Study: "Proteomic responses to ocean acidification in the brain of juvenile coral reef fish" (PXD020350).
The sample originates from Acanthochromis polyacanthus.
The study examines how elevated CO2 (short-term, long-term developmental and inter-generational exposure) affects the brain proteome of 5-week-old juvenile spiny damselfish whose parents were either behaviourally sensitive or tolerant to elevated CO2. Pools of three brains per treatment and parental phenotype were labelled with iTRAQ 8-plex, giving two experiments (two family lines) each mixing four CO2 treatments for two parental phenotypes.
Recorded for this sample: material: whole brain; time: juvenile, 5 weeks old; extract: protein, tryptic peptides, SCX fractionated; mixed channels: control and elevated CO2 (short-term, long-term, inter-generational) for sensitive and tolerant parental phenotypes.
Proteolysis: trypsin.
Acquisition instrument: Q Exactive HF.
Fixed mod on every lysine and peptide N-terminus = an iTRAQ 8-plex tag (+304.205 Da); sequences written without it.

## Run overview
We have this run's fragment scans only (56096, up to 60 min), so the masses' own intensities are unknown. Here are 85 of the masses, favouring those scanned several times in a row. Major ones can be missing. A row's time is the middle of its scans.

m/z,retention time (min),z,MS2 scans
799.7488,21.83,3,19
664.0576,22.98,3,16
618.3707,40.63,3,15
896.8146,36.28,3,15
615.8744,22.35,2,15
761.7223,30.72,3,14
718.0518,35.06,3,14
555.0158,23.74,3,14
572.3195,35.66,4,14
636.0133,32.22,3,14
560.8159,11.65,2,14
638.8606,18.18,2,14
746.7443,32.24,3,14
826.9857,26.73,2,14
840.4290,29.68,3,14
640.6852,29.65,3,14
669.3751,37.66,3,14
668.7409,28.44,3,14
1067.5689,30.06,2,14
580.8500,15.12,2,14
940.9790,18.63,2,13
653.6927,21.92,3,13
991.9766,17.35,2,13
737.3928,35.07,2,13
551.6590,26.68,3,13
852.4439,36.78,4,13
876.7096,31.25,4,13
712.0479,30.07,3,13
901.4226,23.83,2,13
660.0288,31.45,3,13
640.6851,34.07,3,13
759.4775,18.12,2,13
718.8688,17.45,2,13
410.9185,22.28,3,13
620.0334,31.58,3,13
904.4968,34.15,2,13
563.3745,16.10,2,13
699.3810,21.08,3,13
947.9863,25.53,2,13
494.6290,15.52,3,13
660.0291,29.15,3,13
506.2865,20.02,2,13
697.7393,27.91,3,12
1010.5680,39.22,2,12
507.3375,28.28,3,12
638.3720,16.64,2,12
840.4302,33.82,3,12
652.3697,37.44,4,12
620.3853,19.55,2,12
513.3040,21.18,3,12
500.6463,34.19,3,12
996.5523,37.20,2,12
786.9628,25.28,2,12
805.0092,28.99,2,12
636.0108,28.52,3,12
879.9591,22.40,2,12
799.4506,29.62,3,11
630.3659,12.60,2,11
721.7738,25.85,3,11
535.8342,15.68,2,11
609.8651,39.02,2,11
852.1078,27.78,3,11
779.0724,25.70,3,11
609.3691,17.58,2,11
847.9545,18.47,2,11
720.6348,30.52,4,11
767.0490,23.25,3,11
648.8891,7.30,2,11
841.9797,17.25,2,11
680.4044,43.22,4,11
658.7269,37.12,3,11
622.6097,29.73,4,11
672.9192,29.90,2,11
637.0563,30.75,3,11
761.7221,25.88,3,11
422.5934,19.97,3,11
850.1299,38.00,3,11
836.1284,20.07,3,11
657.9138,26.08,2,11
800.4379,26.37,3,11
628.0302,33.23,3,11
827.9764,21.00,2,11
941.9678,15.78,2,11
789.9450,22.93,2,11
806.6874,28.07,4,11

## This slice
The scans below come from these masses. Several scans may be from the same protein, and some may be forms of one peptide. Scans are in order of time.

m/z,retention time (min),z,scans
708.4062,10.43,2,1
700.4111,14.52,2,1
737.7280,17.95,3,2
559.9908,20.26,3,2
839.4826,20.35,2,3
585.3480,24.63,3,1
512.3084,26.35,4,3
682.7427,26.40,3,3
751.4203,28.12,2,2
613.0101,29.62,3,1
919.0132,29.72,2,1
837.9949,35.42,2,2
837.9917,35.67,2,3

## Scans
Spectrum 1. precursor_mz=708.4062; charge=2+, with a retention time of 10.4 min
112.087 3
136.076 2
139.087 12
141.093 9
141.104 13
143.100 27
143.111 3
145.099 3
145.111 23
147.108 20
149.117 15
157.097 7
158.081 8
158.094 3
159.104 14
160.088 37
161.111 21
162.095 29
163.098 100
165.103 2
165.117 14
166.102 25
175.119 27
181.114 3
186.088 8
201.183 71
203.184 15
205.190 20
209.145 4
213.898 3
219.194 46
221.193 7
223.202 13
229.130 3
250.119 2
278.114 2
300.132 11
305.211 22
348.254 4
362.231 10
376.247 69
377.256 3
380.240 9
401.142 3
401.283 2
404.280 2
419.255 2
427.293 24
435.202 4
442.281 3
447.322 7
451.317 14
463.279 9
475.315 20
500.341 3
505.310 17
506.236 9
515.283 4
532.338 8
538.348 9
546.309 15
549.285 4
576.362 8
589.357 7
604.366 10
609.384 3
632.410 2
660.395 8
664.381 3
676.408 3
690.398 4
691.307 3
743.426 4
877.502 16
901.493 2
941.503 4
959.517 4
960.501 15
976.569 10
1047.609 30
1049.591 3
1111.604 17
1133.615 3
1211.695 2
Call: AVGGAM[Oxidation]ASK
Probability: 0.90
From: Succinate-semialdehyde dehydrogenase (A0A3Q1EYE5)
Ions assigned:
305.211: whole tag
348.254: a1
376.247: b1
447.322: a2
451.317: y1
475.315: b2
532.338: b3
538.348: y2
589.357: b4
609.384: y3
660.395: b5
676.408: parent-CH4SO++
877.502: y7-CH4SO
941.503: y7
976.569: y8-CH4SO

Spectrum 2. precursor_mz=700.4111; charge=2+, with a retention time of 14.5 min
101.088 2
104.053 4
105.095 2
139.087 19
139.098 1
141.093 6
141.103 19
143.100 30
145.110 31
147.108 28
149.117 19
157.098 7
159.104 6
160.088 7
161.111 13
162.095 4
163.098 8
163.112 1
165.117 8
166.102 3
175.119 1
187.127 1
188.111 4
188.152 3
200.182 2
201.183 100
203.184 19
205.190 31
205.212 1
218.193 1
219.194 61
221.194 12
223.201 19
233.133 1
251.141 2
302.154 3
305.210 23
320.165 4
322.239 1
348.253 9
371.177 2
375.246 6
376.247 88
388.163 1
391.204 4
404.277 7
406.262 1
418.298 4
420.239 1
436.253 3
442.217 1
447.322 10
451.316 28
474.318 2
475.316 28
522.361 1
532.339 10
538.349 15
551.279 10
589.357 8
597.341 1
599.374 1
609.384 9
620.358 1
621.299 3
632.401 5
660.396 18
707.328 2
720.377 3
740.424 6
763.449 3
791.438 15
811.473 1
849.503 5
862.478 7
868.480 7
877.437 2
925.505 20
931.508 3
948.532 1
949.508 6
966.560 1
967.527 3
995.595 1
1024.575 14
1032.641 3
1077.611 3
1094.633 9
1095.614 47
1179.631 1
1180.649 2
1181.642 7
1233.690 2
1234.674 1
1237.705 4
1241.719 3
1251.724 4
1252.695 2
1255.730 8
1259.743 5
Relative to scan 1, the neutral mass is about 15.99 Da lighter. Recurring here: scan 1's b1, b2, b3, b4, b5, y1, y2 and y3. Moved by the same mass: scan 1's y7 to 925.505.
Call: AVGGAMASK
Probability: 0.99
From: Succinate-semialdehyde dehydrogenase (A0A3Q1EYE5)
Ions assigned:
104.053: Imm-M
305.210: whole tag
348.253: a1
376.247: b1
447.322: a2
451.316: y1
475.316: b2
532.339: b3
538.349: y2
589.357: b4
609.384: y3
632.401: a5
660.396: b5
740.424: y4
791.438: b6
811.473: y5
862.478: b7
868.480: y6
925.505: y7
949.508: b8
1024.575: y8

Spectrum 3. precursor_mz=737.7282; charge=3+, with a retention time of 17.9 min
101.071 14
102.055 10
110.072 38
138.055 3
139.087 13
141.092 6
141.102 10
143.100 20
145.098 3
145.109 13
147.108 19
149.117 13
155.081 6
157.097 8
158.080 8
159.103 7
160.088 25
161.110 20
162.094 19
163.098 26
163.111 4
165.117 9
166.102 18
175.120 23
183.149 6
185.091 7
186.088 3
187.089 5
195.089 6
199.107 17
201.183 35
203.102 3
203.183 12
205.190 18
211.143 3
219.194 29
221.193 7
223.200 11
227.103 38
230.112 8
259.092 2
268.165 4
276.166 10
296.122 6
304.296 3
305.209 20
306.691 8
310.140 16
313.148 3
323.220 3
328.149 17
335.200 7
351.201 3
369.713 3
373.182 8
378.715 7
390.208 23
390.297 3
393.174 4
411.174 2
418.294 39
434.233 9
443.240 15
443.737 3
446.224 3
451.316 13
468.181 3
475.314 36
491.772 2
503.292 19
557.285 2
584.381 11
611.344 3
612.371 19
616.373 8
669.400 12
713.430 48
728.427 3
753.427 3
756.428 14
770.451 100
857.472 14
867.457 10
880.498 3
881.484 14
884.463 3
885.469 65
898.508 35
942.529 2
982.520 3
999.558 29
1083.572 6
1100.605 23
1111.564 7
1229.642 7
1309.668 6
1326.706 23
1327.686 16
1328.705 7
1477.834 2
Call: LGHGSEPETTQGPLINTR
Probability: 0.99
From: Succinate-semialdehyde dehydrogenase (A0A3Q1EYE5)
Ions assigned:
101.071: Imm-Q
102.055: Imm-E
110.072: Imm-H
155.081: internal GP
175.120: y1
183.149: internal PL-CO
185.091: internal TT-H2O
186.088: internal QG
195.089: internal GH
199.107: internal EP-CO
203.102: internal TT
211.143: internal PL
227.103: internal EP
230.112: internal TQ
268.165: internal GPL
276.166: y2
305.209: whole tag
306.691: b3++
310.140: internal PET-H2O
328.149: internal PET
335.200: b4++
369.713: b5-H2O++
373.182: y3-NH3
378.715: b5++
390.208: y3
390.297: a1
418.294: b1
434.233: b6-H2O++
443.240: b6++
475.314: b2
491.772: b7++
503.292: y4
584.381: a3
612.371: b3
616.373: y5
669.400: b4
713.430: y6
753.427: y7-NH3
756.428: b5
770.451: y7
857.472: a6
867.457: b6-H2O
880.498: y8-H2O
881.484: y8-NH3
885.469: b6
898.508: y8
982.520: b7
999.558: y9
1083.572: y10-NH3
1100.605: y10
1111.564: b8
1229.642: y11
1309.668: y12-NH3
1326.706: y12

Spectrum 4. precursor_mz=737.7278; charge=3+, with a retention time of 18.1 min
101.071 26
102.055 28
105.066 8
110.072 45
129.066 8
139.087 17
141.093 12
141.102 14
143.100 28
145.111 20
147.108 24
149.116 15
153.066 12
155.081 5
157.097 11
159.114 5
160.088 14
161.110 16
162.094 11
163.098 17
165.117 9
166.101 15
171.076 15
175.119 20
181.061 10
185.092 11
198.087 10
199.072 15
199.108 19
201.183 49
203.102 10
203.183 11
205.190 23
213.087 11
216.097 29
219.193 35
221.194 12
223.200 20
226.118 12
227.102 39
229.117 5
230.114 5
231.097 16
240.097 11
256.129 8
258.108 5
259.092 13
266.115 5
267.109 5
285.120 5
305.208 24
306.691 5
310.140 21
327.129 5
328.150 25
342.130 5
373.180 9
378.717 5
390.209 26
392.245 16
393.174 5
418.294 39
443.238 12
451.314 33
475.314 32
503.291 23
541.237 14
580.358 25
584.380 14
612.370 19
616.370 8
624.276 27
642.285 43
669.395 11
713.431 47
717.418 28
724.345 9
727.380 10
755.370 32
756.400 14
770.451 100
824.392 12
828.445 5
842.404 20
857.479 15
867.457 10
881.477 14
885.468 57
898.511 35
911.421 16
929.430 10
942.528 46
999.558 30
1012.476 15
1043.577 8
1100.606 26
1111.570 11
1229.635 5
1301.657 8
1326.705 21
The same precursor as scan 3 and at about the same time. The peaks in common include that scan's y5, y6, y7, y8, y9, y10, y11 and y12.
Call: LGHGSEPETTQGPLINTR
Probability: 0.99
From: Succinate-semialdehyde dehydrogenase (A0A3Q1EYE5)
Ions assigned:
101.071: Imm-Q
102.055: Imm-E
110.072: Imm-H
175.119: y1
305.208: whole tag
306.691: b3++
310.140: internal PET-H2O
328.150: internal PET
373.180: y3-NH3
378.717: b5++
390.209: y3
418.294: b1
443.238: b6++
475.314: b2
503.291: y4
584.380: a3
612.370: b3
616.370: y5
669.395: b4
713.431: y6
770.451: y7
857.479: a6
867.457: b6-H2O
881.477: y8-NH3
885.468: b6
898.511: y8
999.558: y9
1100.606: y10
1111.570: b8
1229.635: y11
1326.705: y12

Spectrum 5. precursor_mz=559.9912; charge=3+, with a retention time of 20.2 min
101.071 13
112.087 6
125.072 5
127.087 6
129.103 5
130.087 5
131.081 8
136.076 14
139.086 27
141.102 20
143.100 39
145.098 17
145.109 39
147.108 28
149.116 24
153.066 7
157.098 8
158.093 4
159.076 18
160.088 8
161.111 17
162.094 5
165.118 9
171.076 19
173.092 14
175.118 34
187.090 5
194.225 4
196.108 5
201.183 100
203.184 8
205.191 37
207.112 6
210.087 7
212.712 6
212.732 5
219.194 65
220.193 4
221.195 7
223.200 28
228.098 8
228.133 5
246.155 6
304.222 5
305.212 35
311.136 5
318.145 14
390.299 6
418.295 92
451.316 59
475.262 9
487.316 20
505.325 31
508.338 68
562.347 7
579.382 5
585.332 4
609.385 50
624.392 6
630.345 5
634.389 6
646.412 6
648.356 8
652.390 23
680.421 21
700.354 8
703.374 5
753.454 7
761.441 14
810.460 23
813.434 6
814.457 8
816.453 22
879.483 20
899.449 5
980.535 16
Call: ISFTGSTATGK
Probability: 0.99
From: Succinate-semialdehyde dehydrogenase (A0A3Q1EYE5)
Ions assigned:
305.212: whole tag
390.299: a1
418.295: b1
451.316: y1
487.316: b2-H2O
505.325: b2
508.338: y2
609.385: y3
624.392: a3
634.389: b3-H2O
652.390: b3
680.421: y4
810.460: b5
879.483: b6-H2O
980.535: b7-H2O

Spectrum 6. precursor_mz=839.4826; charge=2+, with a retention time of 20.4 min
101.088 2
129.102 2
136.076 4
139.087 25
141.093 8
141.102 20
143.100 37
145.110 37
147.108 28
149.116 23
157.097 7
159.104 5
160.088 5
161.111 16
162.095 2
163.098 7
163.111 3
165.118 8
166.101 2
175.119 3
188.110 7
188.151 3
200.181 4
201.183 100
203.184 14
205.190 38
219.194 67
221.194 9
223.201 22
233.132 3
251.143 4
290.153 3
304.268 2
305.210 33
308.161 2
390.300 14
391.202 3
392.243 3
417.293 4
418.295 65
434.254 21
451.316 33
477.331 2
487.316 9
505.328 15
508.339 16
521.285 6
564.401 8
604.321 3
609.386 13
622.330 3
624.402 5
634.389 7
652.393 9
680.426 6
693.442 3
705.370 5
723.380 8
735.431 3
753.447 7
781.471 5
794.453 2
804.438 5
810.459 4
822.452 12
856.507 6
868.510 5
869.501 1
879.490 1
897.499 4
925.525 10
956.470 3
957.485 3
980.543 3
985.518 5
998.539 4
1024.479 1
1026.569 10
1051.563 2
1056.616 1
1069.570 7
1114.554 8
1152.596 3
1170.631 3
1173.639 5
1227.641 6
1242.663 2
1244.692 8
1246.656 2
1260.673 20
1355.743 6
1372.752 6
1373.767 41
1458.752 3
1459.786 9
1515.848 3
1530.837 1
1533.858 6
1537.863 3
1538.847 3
Same neutral mass as scan 5, in a different charge state and at about the same time. The peaks in common include scan 5's b1, b2, b3, b5, y1, y2, y3 and y4.
Call: ISFTGSTATGK
Probability: 0.99
From: Succinate-semialdehyde dehydrogenase (A0A3Q1EYE5)
Ions assigned:
305.210: whole tag
390.300: a1
418.295: b1
451.316: y1
477.331: a2
487.316: b2-H2O
505.328: b2
508.339: y2
609.386: y3
622.330: y10-NH3++
624.402: a3
634.389: b3-H2O
652.393: b3
680.426: y4
735.431: b4-H2O
753.447: b4
781.471: y5
810.459: b5
868.510: y6
869.501: a6
879.490: b6-H2O
897.499: b6
925.525: y7
980.543: b7-H2O
998.539: b7
1026.569: y8
1051.563: b8-H2O
1069.570: b8
1170.631: b9
1173.639: y9
1227.641: b10
1242.663: y10-H2O
1260.673: y10
Likely also present: ESTTVYELK [z=2] - b2 521.285, y2 564.401, y3 693.442, b4 723.380, b5 822.452, y4 856.507, b6 985.518, y6 1056.616, b7 1114.554

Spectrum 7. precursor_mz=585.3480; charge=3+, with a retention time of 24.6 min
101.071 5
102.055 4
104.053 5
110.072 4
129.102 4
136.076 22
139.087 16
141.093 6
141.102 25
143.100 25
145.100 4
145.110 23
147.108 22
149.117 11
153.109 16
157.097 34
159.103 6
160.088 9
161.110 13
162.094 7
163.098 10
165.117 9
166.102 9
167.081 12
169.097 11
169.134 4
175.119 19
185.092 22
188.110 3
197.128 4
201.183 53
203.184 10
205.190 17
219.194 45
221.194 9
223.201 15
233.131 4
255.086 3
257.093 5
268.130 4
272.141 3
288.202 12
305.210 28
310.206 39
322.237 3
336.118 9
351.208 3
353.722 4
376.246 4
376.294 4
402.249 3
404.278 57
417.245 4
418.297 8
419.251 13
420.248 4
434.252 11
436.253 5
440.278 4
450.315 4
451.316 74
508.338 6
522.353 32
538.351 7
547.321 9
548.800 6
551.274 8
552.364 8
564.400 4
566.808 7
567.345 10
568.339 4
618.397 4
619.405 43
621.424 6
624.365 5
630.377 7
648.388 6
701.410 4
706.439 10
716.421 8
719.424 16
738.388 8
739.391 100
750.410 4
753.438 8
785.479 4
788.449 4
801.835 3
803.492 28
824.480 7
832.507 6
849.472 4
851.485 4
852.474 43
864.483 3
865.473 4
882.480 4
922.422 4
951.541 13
Call: VYGDIVPSPAK
Probability: 0.99
From: Succinate-semialdehyde dehydrogenase (A0A3Q1EYE5)
Ions assigned:
136.076: Imm-Y
305.210: whole tag
310.206: y3++
336.118: internal YGD
353.722: y4++
402.249: y5++
404.278: b1
451.316: y1
522.353: y2
567.345: b2
619.405: y3
624.365: b3
706.439: y4
739.391: b4
785.479: y5-H2O
803.492: y5
824.480: a5
852.474: b5
951.541: b6

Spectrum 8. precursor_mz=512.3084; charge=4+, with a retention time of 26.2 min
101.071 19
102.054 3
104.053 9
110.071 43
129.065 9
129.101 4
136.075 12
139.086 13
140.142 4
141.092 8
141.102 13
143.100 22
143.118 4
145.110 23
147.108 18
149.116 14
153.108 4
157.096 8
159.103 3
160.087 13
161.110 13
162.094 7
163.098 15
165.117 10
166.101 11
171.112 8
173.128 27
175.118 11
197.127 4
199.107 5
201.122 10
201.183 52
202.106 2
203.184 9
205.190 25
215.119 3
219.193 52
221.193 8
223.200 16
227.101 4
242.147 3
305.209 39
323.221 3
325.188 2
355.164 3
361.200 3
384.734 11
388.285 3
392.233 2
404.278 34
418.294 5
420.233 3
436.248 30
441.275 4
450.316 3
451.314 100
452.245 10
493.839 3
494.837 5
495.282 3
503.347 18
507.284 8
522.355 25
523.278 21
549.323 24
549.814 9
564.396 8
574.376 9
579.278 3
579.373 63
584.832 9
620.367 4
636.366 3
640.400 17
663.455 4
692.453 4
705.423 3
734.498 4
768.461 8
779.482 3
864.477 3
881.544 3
Call: VVHQITDAVSLGAK
Probability: 0.99
From: Succinate-semialdehyde dehydrogenase (A0A3Q1EYE5)
Ions assigned:
101.071: Imm-Q
110.071: Imm-H
242.147: internal LGA
305.209: whole tag
384.734: b4++
404.278: b1
441.275: b5++
451.314: y1
503.347: b2
522.355: y2
579.373: y3
584.832: b8++
640.400: b3
692.453: y4
768.461: b4
779.482: y5
881.544: b5

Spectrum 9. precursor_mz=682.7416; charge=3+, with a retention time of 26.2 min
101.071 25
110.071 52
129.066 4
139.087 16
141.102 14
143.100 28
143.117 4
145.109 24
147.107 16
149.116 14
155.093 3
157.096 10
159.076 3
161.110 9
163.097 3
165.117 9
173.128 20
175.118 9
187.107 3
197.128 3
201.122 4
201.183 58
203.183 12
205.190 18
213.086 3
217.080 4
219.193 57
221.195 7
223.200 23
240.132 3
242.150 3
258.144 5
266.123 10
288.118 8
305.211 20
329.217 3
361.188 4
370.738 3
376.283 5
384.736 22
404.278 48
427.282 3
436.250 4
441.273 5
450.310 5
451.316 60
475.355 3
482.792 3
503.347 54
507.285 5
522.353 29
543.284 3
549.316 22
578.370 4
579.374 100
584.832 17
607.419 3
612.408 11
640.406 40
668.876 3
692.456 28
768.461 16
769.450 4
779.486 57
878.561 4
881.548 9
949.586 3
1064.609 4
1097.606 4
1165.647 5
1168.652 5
The same neutral mass as scan 8, at another charge and at about the same time. Recurring here: scan 8's b5, b5++, b8++, y1, y2, y3, y4 and y5.
Call: VVHQITDAVSLGAK
Probability: 0.99
From: Succinate-semialdehyde dehydrogenase (A0A3Q1EYE5)
Ions assigned:
101.071: Imm-Q
110.071: Imm-H
129.066: internal GA
173.128: internal SL-CO
187.107: internal VS
201.122: internal SL
217.080: internal TD
240.132: internal AVS-H2O
242.150: internal QI
258.144: internal AVS
266.123: internal HQ
288.118: internal TDA
305.211: whole tag
376.283: a1
384.736: b4++
404.278: b1
441.273: b5++
451.316: y1
475.355: a2
482.792: b6-H2O++
503.347: b2
522.353: y2
549.316: b7++
579.374: y3
584.832: b8++
612.408: a3
640.406: b3
668.876: b10-H2O++
692.456: y4
768.461: b4
779.486: y5
878.561: y6
881.548: b5
949.586: y7
1064.609: y8
1097.606: b7
1168.652: b8

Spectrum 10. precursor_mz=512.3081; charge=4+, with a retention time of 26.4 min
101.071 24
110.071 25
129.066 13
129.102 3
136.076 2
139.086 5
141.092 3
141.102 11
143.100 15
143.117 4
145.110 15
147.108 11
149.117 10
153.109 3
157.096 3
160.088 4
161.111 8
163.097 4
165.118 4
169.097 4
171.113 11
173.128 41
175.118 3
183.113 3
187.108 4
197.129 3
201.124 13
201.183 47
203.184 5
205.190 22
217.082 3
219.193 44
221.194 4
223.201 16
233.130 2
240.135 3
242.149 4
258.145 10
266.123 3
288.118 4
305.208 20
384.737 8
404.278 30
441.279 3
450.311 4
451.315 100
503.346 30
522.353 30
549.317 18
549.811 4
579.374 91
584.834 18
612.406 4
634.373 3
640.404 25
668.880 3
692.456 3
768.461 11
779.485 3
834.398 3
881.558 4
The same neutral mass as scan 9, in a different charge state and at about the same time. Shared peaks include scan 9's b5++, b7++, b8++, y1, y2, y3, y4 and y5.
Call: VVHQITDAVSLGAK
Probability: 0.99
From: Succinate-semialdehyde dehydrogenase (A0A3Q1EYE5)
Ions assigned:
101.071: Imm-Q
110.071: Imm-H
129.066: internal GA
143.117: internal AV-CO
169.097: internal VS-H2O
171.113: internal AV
173.128: internal SL-CO
183.113: internal SL-H2O
187.108: internal VS
201.124: internal SL
217.082: internal TD
240.135: internal AVS-H2O
242.149: internal QI
258.145: internal AVS
266.123: internal HQ
288.118: internal TDA
384.737: b4++
404.278: b1
441.279: b5++
451.315: y1
503.346: b2
522.353: y2
549.317: b7++
579.374: y3
584.834: b8++
612.406: a3
634.373: b9++
640.404: b3
668.880: b10-H2O++
692.456: y4
768.461: b4
779.485: y5
881.558: b5

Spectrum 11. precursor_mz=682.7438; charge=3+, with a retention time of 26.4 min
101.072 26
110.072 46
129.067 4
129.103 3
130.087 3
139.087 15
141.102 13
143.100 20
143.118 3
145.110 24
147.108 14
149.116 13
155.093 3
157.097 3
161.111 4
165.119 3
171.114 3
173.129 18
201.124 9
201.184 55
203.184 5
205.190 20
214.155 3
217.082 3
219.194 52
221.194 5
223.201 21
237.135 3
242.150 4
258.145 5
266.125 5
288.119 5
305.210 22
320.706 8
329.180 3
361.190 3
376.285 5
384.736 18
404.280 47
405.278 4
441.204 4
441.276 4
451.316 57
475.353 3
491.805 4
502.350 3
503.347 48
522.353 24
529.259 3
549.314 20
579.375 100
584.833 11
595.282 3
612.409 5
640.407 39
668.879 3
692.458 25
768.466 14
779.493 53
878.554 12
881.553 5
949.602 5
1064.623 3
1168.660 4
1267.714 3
The same neutral mass as scan 8, in a different charge state and at about the same time. Recurring here: that scan's b5, b5++, b8++, y1, y2, y3, y4 and y5.
Call: VVHQITDAVSLGAK
Probability: 0.99
From: Succinate-semialdehyde dehydrogenase (A0A3Q1EYE5)
Ions assigned:
101.072: Imm-Q
110.072: Imm-H
129.067: internal GA
143.118: internal AV-CO
171.114: internal AV
173.129: internal SL-CO
201.124: internal SL
214.155: internal QI-CO
217.082: internal TD
237.135: internal VH
242.150: internal QI
258.145: internal AVS
266.125: internal HQ
288.119: internal TDA
305.210: whole tag
320.706: b3++
329.180: internal SLGA
376.285: a1
384.736: b4++
404.280: b1
441.276: b5++
451.316: y1
475.353: a2
491.805: b6++
503.347: b2
522.353: y2
549.314: b7++
579.375: y3
584.833: b8++
612.409: a3
640.407: b3
668.879: b10-H2O++
692.458: y4
768.466: b4
779.493: y5
878.554: y6
881.553: b5
949.602: y7
1064.623: y8
1168.660: b8
1267.714: b9

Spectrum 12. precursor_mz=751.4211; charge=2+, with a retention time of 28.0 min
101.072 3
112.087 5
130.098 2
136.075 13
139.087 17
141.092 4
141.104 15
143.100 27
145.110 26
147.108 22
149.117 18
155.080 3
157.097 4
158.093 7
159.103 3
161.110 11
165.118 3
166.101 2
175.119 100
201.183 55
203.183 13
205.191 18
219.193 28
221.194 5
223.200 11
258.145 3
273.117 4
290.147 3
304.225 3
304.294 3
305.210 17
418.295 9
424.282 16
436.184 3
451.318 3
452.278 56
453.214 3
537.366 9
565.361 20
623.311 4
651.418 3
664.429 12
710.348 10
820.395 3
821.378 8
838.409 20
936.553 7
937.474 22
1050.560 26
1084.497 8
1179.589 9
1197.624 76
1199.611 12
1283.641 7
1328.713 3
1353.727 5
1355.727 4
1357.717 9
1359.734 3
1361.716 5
Call: FLVQSGIYDR
Probability: 0.99
From: Succinate-semialdehyde dehydrogenase (A0A3Q1EYE5)
Ions assigned:
101.072: Imm-Q
112.087: Imm-R-NH3
136.075: Imm-Y
158.093: y1-NH3
175.119: y1
258.145: internal SGI
273.117: y2-NH3
290.147: y2
305.210: whole tag
424.282: a1
436.184: y3-NH3
452.278: b1
453.214: y3
537.366: a2
565.361: b2
623.311: y5
664.429: b3
710.348: y6
820.395: y7-H2O
821.378: y7-NH3
838.409: y7
936.553: b6
937.474: y8
1050.560: y9

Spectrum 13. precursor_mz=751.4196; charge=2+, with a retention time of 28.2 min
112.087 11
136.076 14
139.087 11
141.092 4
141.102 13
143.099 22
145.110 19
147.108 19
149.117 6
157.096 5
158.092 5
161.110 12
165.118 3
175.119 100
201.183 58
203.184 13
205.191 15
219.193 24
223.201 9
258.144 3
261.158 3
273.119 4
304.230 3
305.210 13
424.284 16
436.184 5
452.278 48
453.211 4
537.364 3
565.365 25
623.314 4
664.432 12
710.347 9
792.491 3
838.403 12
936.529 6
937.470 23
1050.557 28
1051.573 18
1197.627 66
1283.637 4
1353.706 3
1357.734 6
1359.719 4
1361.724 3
The same precursor as scan 12 and at about the same time. Shared peaks include scan 12's b3, y1, y3, y5, y6, y7, y8 and y9.
Call: FLVQSGIYDR
Probability: 0.99
From: Succinate-semialdehyde dehydrogenase (A0A3Q1EYE5)
Ions assigned:
112.087: Imm-R-NH3
136.076: Imm-Y
158.092: y1-NH3
175.119: y1
258.144: internal SGI
273.119: y2-NH3
305.210: whole tag
424.284: a1
436.184: y3-NH3
452.278: b1
453.211: y3
537.364: a2
565.365: b2
623.314: y5
664.432: b3
710.347: y6
792.491: b4
838.403: y7
937.470: y8
1050.557: y9

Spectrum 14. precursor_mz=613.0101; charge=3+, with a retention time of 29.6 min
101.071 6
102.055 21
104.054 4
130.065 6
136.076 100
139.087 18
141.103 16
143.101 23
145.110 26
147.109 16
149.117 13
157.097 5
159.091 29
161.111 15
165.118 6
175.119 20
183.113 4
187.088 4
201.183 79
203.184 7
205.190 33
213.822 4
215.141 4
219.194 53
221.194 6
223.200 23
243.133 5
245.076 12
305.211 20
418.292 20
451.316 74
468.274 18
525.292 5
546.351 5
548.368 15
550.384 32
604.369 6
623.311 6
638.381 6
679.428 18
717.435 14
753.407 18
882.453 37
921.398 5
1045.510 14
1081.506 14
Call: YGIDEYLEVK
Probability: 0.99
From: Succinate-semialdehyde dehydrogenase (A0A3Q1EYE5)
Ions assigned:
102.055: Imm-E
136.076: Imm-Y
305.211: whole tag
451.316: y1
468.274: b1
525.292: b2
550.384: y2
638.381: b3
679.428: y3
753.407: b4
882.453: b5
1045.510: b6

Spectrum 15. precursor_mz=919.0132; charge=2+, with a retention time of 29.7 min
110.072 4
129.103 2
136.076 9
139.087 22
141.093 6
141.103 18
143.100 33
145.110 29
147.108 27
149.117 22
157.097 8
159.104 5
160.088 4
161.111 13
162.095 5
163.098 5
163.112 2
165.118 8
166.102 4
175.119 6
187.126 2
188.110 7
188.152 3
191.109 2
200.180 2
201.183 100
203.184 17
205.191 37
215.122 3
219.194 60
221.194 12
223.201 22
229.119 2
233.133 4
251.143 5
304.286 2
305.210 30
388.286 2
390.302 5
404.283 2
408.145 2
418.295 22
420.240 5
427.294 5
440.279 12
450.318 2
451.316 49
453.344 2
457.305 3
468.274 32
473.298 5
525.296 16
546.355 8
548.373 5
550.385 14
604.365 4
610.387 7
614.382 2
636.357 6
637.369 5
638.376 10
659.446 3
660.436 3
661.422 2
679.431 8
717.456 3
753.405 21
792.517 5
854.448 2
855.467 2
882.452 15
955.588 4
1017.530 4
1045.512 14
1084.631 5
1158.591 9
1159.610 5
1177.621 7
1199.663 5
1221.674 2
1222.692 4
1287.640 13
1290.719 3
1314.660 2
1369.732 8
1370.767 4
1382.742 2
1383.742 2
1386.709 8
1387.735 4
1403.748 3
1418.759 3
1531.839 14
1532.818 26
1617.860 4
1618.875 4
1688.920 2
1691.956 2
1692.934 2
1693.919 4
Same neutral mass as scan 14, in a different charge state and at about the same time. The peaks in common include that scan's b2, b3, b4, b5, b6, y1, y2 and y3.
Call: YGIDEYLEVK
Probability: 0.99
From: Succinate-semialdehyde dehydrogenase (A0A3Q1EYE5)
Ions assigned:
136.076: Imm-Y
305.210: whole tag
440.279: a1
451.316: y1
468.274: b1
525.296: b2
550.385: y2
610.387: a3
638.376: b3
661.422: y3-H2O
679.431: y3
753.405: b4
792.517: y4
854.448: a5
882.452: b5
955.588: y5
1045.512: b6
1084.631: y6
1158.591: b7
1199.663: y7
1287.640: b8
1369.732: y9
1386.709: b9

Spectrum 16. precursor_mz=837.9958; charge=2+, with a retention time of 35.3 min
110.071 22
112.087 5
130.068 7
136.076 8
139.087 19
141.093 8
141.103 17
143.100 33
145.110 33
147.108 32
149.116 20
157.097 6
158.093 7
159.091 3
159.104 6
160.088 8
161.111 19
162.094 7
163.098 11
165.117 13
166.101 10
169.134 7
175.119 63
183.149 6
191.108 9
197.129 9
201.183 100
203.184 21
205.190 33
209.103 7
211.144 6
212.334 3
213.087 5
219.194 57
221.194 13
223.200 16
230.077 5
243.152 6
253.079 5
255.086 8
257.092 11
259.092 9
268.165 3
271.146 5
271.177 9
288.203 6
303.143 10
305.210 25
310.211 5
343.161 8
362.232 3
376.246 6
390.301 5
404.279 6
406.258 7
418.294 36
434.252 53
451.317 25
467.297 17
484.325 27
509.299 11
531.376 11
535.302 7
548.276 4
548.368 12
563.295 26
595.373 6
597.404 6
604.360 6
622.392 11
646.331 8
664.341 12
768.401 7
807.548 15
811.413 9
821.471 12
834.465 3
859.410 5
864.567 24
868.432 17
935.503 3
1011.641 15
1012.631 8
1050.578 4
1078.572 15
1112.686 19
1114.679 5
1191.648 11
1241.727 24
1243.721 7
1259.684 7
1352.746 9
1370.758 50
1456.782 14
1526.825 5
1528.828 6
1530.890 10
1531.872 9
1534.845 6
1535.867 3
Call: EETFGPLLPVIR
Probability: 0.90
From: Succinate-semialdehyde dehydrogenase (A0A3Q1EYE5)
Ions assigned:
112.087: Imm-R-NH3
158.093: y1-NH3
175.119: y1
268.165: internal GPL
271.177: y2-NH3
288.203: y2
305.210: whole tag
310.211: internal LPV
404.279: y7++
406.258: a1
434.252: b1
467.297: y4-NH3
484.325: y4
535.302: a2
563.295: b2
597.404: y5
646.331: b3-H2O
664.341: b3
807.548: y7
811.413: b4
864.567: y8
868.432: b5
1011.641: y9
1050.578: a7
1078.572: b7
1112.686: y10
1191.648: b8
1241.727: y11

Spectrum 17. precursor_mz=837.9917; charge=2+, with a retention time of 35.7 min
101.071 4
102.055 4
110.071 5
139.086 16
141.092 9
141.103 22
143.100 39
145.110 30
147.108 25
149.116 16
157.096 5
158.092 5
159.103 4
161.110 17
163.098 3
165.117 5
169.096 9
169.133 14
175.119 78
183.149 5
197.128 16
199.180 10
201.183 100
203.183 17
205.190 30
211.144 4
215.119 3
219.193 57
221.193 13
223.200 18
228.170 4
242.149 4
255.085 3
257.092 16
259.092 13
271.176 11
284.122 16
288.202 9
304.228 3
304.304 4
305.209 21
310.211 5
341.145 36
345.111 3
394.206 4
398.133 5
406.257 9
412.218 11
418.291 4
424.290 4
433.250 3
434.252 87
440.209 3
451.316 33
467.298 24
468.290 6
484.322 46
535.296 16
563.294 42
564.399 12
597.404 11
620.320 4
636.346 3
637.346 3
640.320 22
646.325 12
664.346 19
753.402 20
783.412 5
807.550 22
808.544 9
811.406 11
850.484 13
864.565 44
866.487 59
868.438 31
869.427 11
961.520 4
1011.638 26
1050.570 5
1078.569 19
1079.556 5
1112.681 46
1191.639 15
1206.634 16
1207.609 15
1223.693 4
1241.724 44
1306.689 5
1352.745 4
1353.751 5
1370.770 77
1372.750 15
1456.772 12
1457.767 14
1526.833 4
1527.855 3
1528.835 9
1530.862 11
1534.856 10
The same precursor as scan 16 and at about the same time. Recurring here: scan 16's y2, y4, y5, y7, y8, y9, y10 and y11.
Call: EETFGPLLPVIR
Probability: 0.99
From: Succinate-semialdehyde dehydrogenase (A0A3Q1EYE5)
Ions assigned:
102.055: Imm-E
158.092: y1-NH3
175.119: y1
271.176: y2-NH3
288.202: y2
310.211: internal LPV
406.257: a1
434.252: b1
467.298: y4-NH3
484.322: y4
535.296: a2
563.294: b2
597.404: y5
636.346: a3
646.325: b3-H2O
664.346: b3
783.412: a4
807.550: y7
811.406: b4
864.565: y8
868.438: b5
1011.638: y9
1050.570: a7
1078.569: b7
1112.681: y10
1191.639: b8
1223.693: y11-H2O
1241.724: y11

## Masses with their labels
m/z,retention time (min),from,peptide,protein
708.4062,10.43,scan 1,AVGGAM[Oxidation]ASK,Succinate-semialdehyde dehydrogenase (A0A3Q1EYE5)
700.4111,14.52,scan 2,AVGGAMASK,Succinate-semialdehyde dehydrogenase (A0A3Q1EYE5)
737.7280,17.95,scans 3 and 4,LGHGSEPETTQGPLINTR,Succinate-semialdehyde dehydrogenase (A0A3Q1EYE5)
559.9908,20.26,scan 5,ISFTGSTATGK,Succinate-semialdehyde dehydrogenase (A0A3Q1EYE5)
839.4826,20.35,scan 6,ISFTGSTATGK,Succinate-semialdehyde dehydrogenase (A0A3Q1EYE5)
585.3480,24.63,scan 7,VYGDIVPSPAK,Succinate-semialdehyde dehydrogenase (A0A3Q1EYE5)
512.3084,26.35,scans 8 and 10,VVHQITDAVSLGAK,Succinate-semialdehyde dehydrogenase (A0A3Q1EYE5)
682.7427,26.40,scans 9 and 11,VVHQITDAVSLGAK,Succinate-semialdehyde dehydrogenase (A0A3Q1EYE5)
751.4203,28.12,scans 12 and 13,FLVQSGIYDR,Succinate-semialdehyde dehydrogenase (A0A3Q1EYE5)
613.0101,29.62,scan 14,YGIDEYLEVK,Succinate-semialdehyde dehydrogenase (A0A3Q1EYE5)
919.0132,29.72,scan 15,YGIDEYLEVK,Succinate-semialdehyde dehydrogenase (A0A3Q1EYE5)
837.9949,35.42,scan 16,EETFGPLLPVIR,Succinate-semialdehyde dehydrogenase (A0A3Q1EYE5)
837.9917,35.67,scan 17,EETFGPLLPVIR,Succinate-semialdehyde dehydrogenase (A0A3Q1EYE5)

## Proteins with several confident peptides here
- Scans 1, 2, 3, 4, 5, 6, 7, 8, 9, 10, 11, 12, 13, 14, 15, 16 and 17: 8 peptides of Succinate-semialdehyde dehydrogenase (A0A3Q1EYE5). These scans cover residues 129-139, 235-245, 279-287, 301-310, 325-342, 347-360, 390-401 and 472-481 of its 490 residues.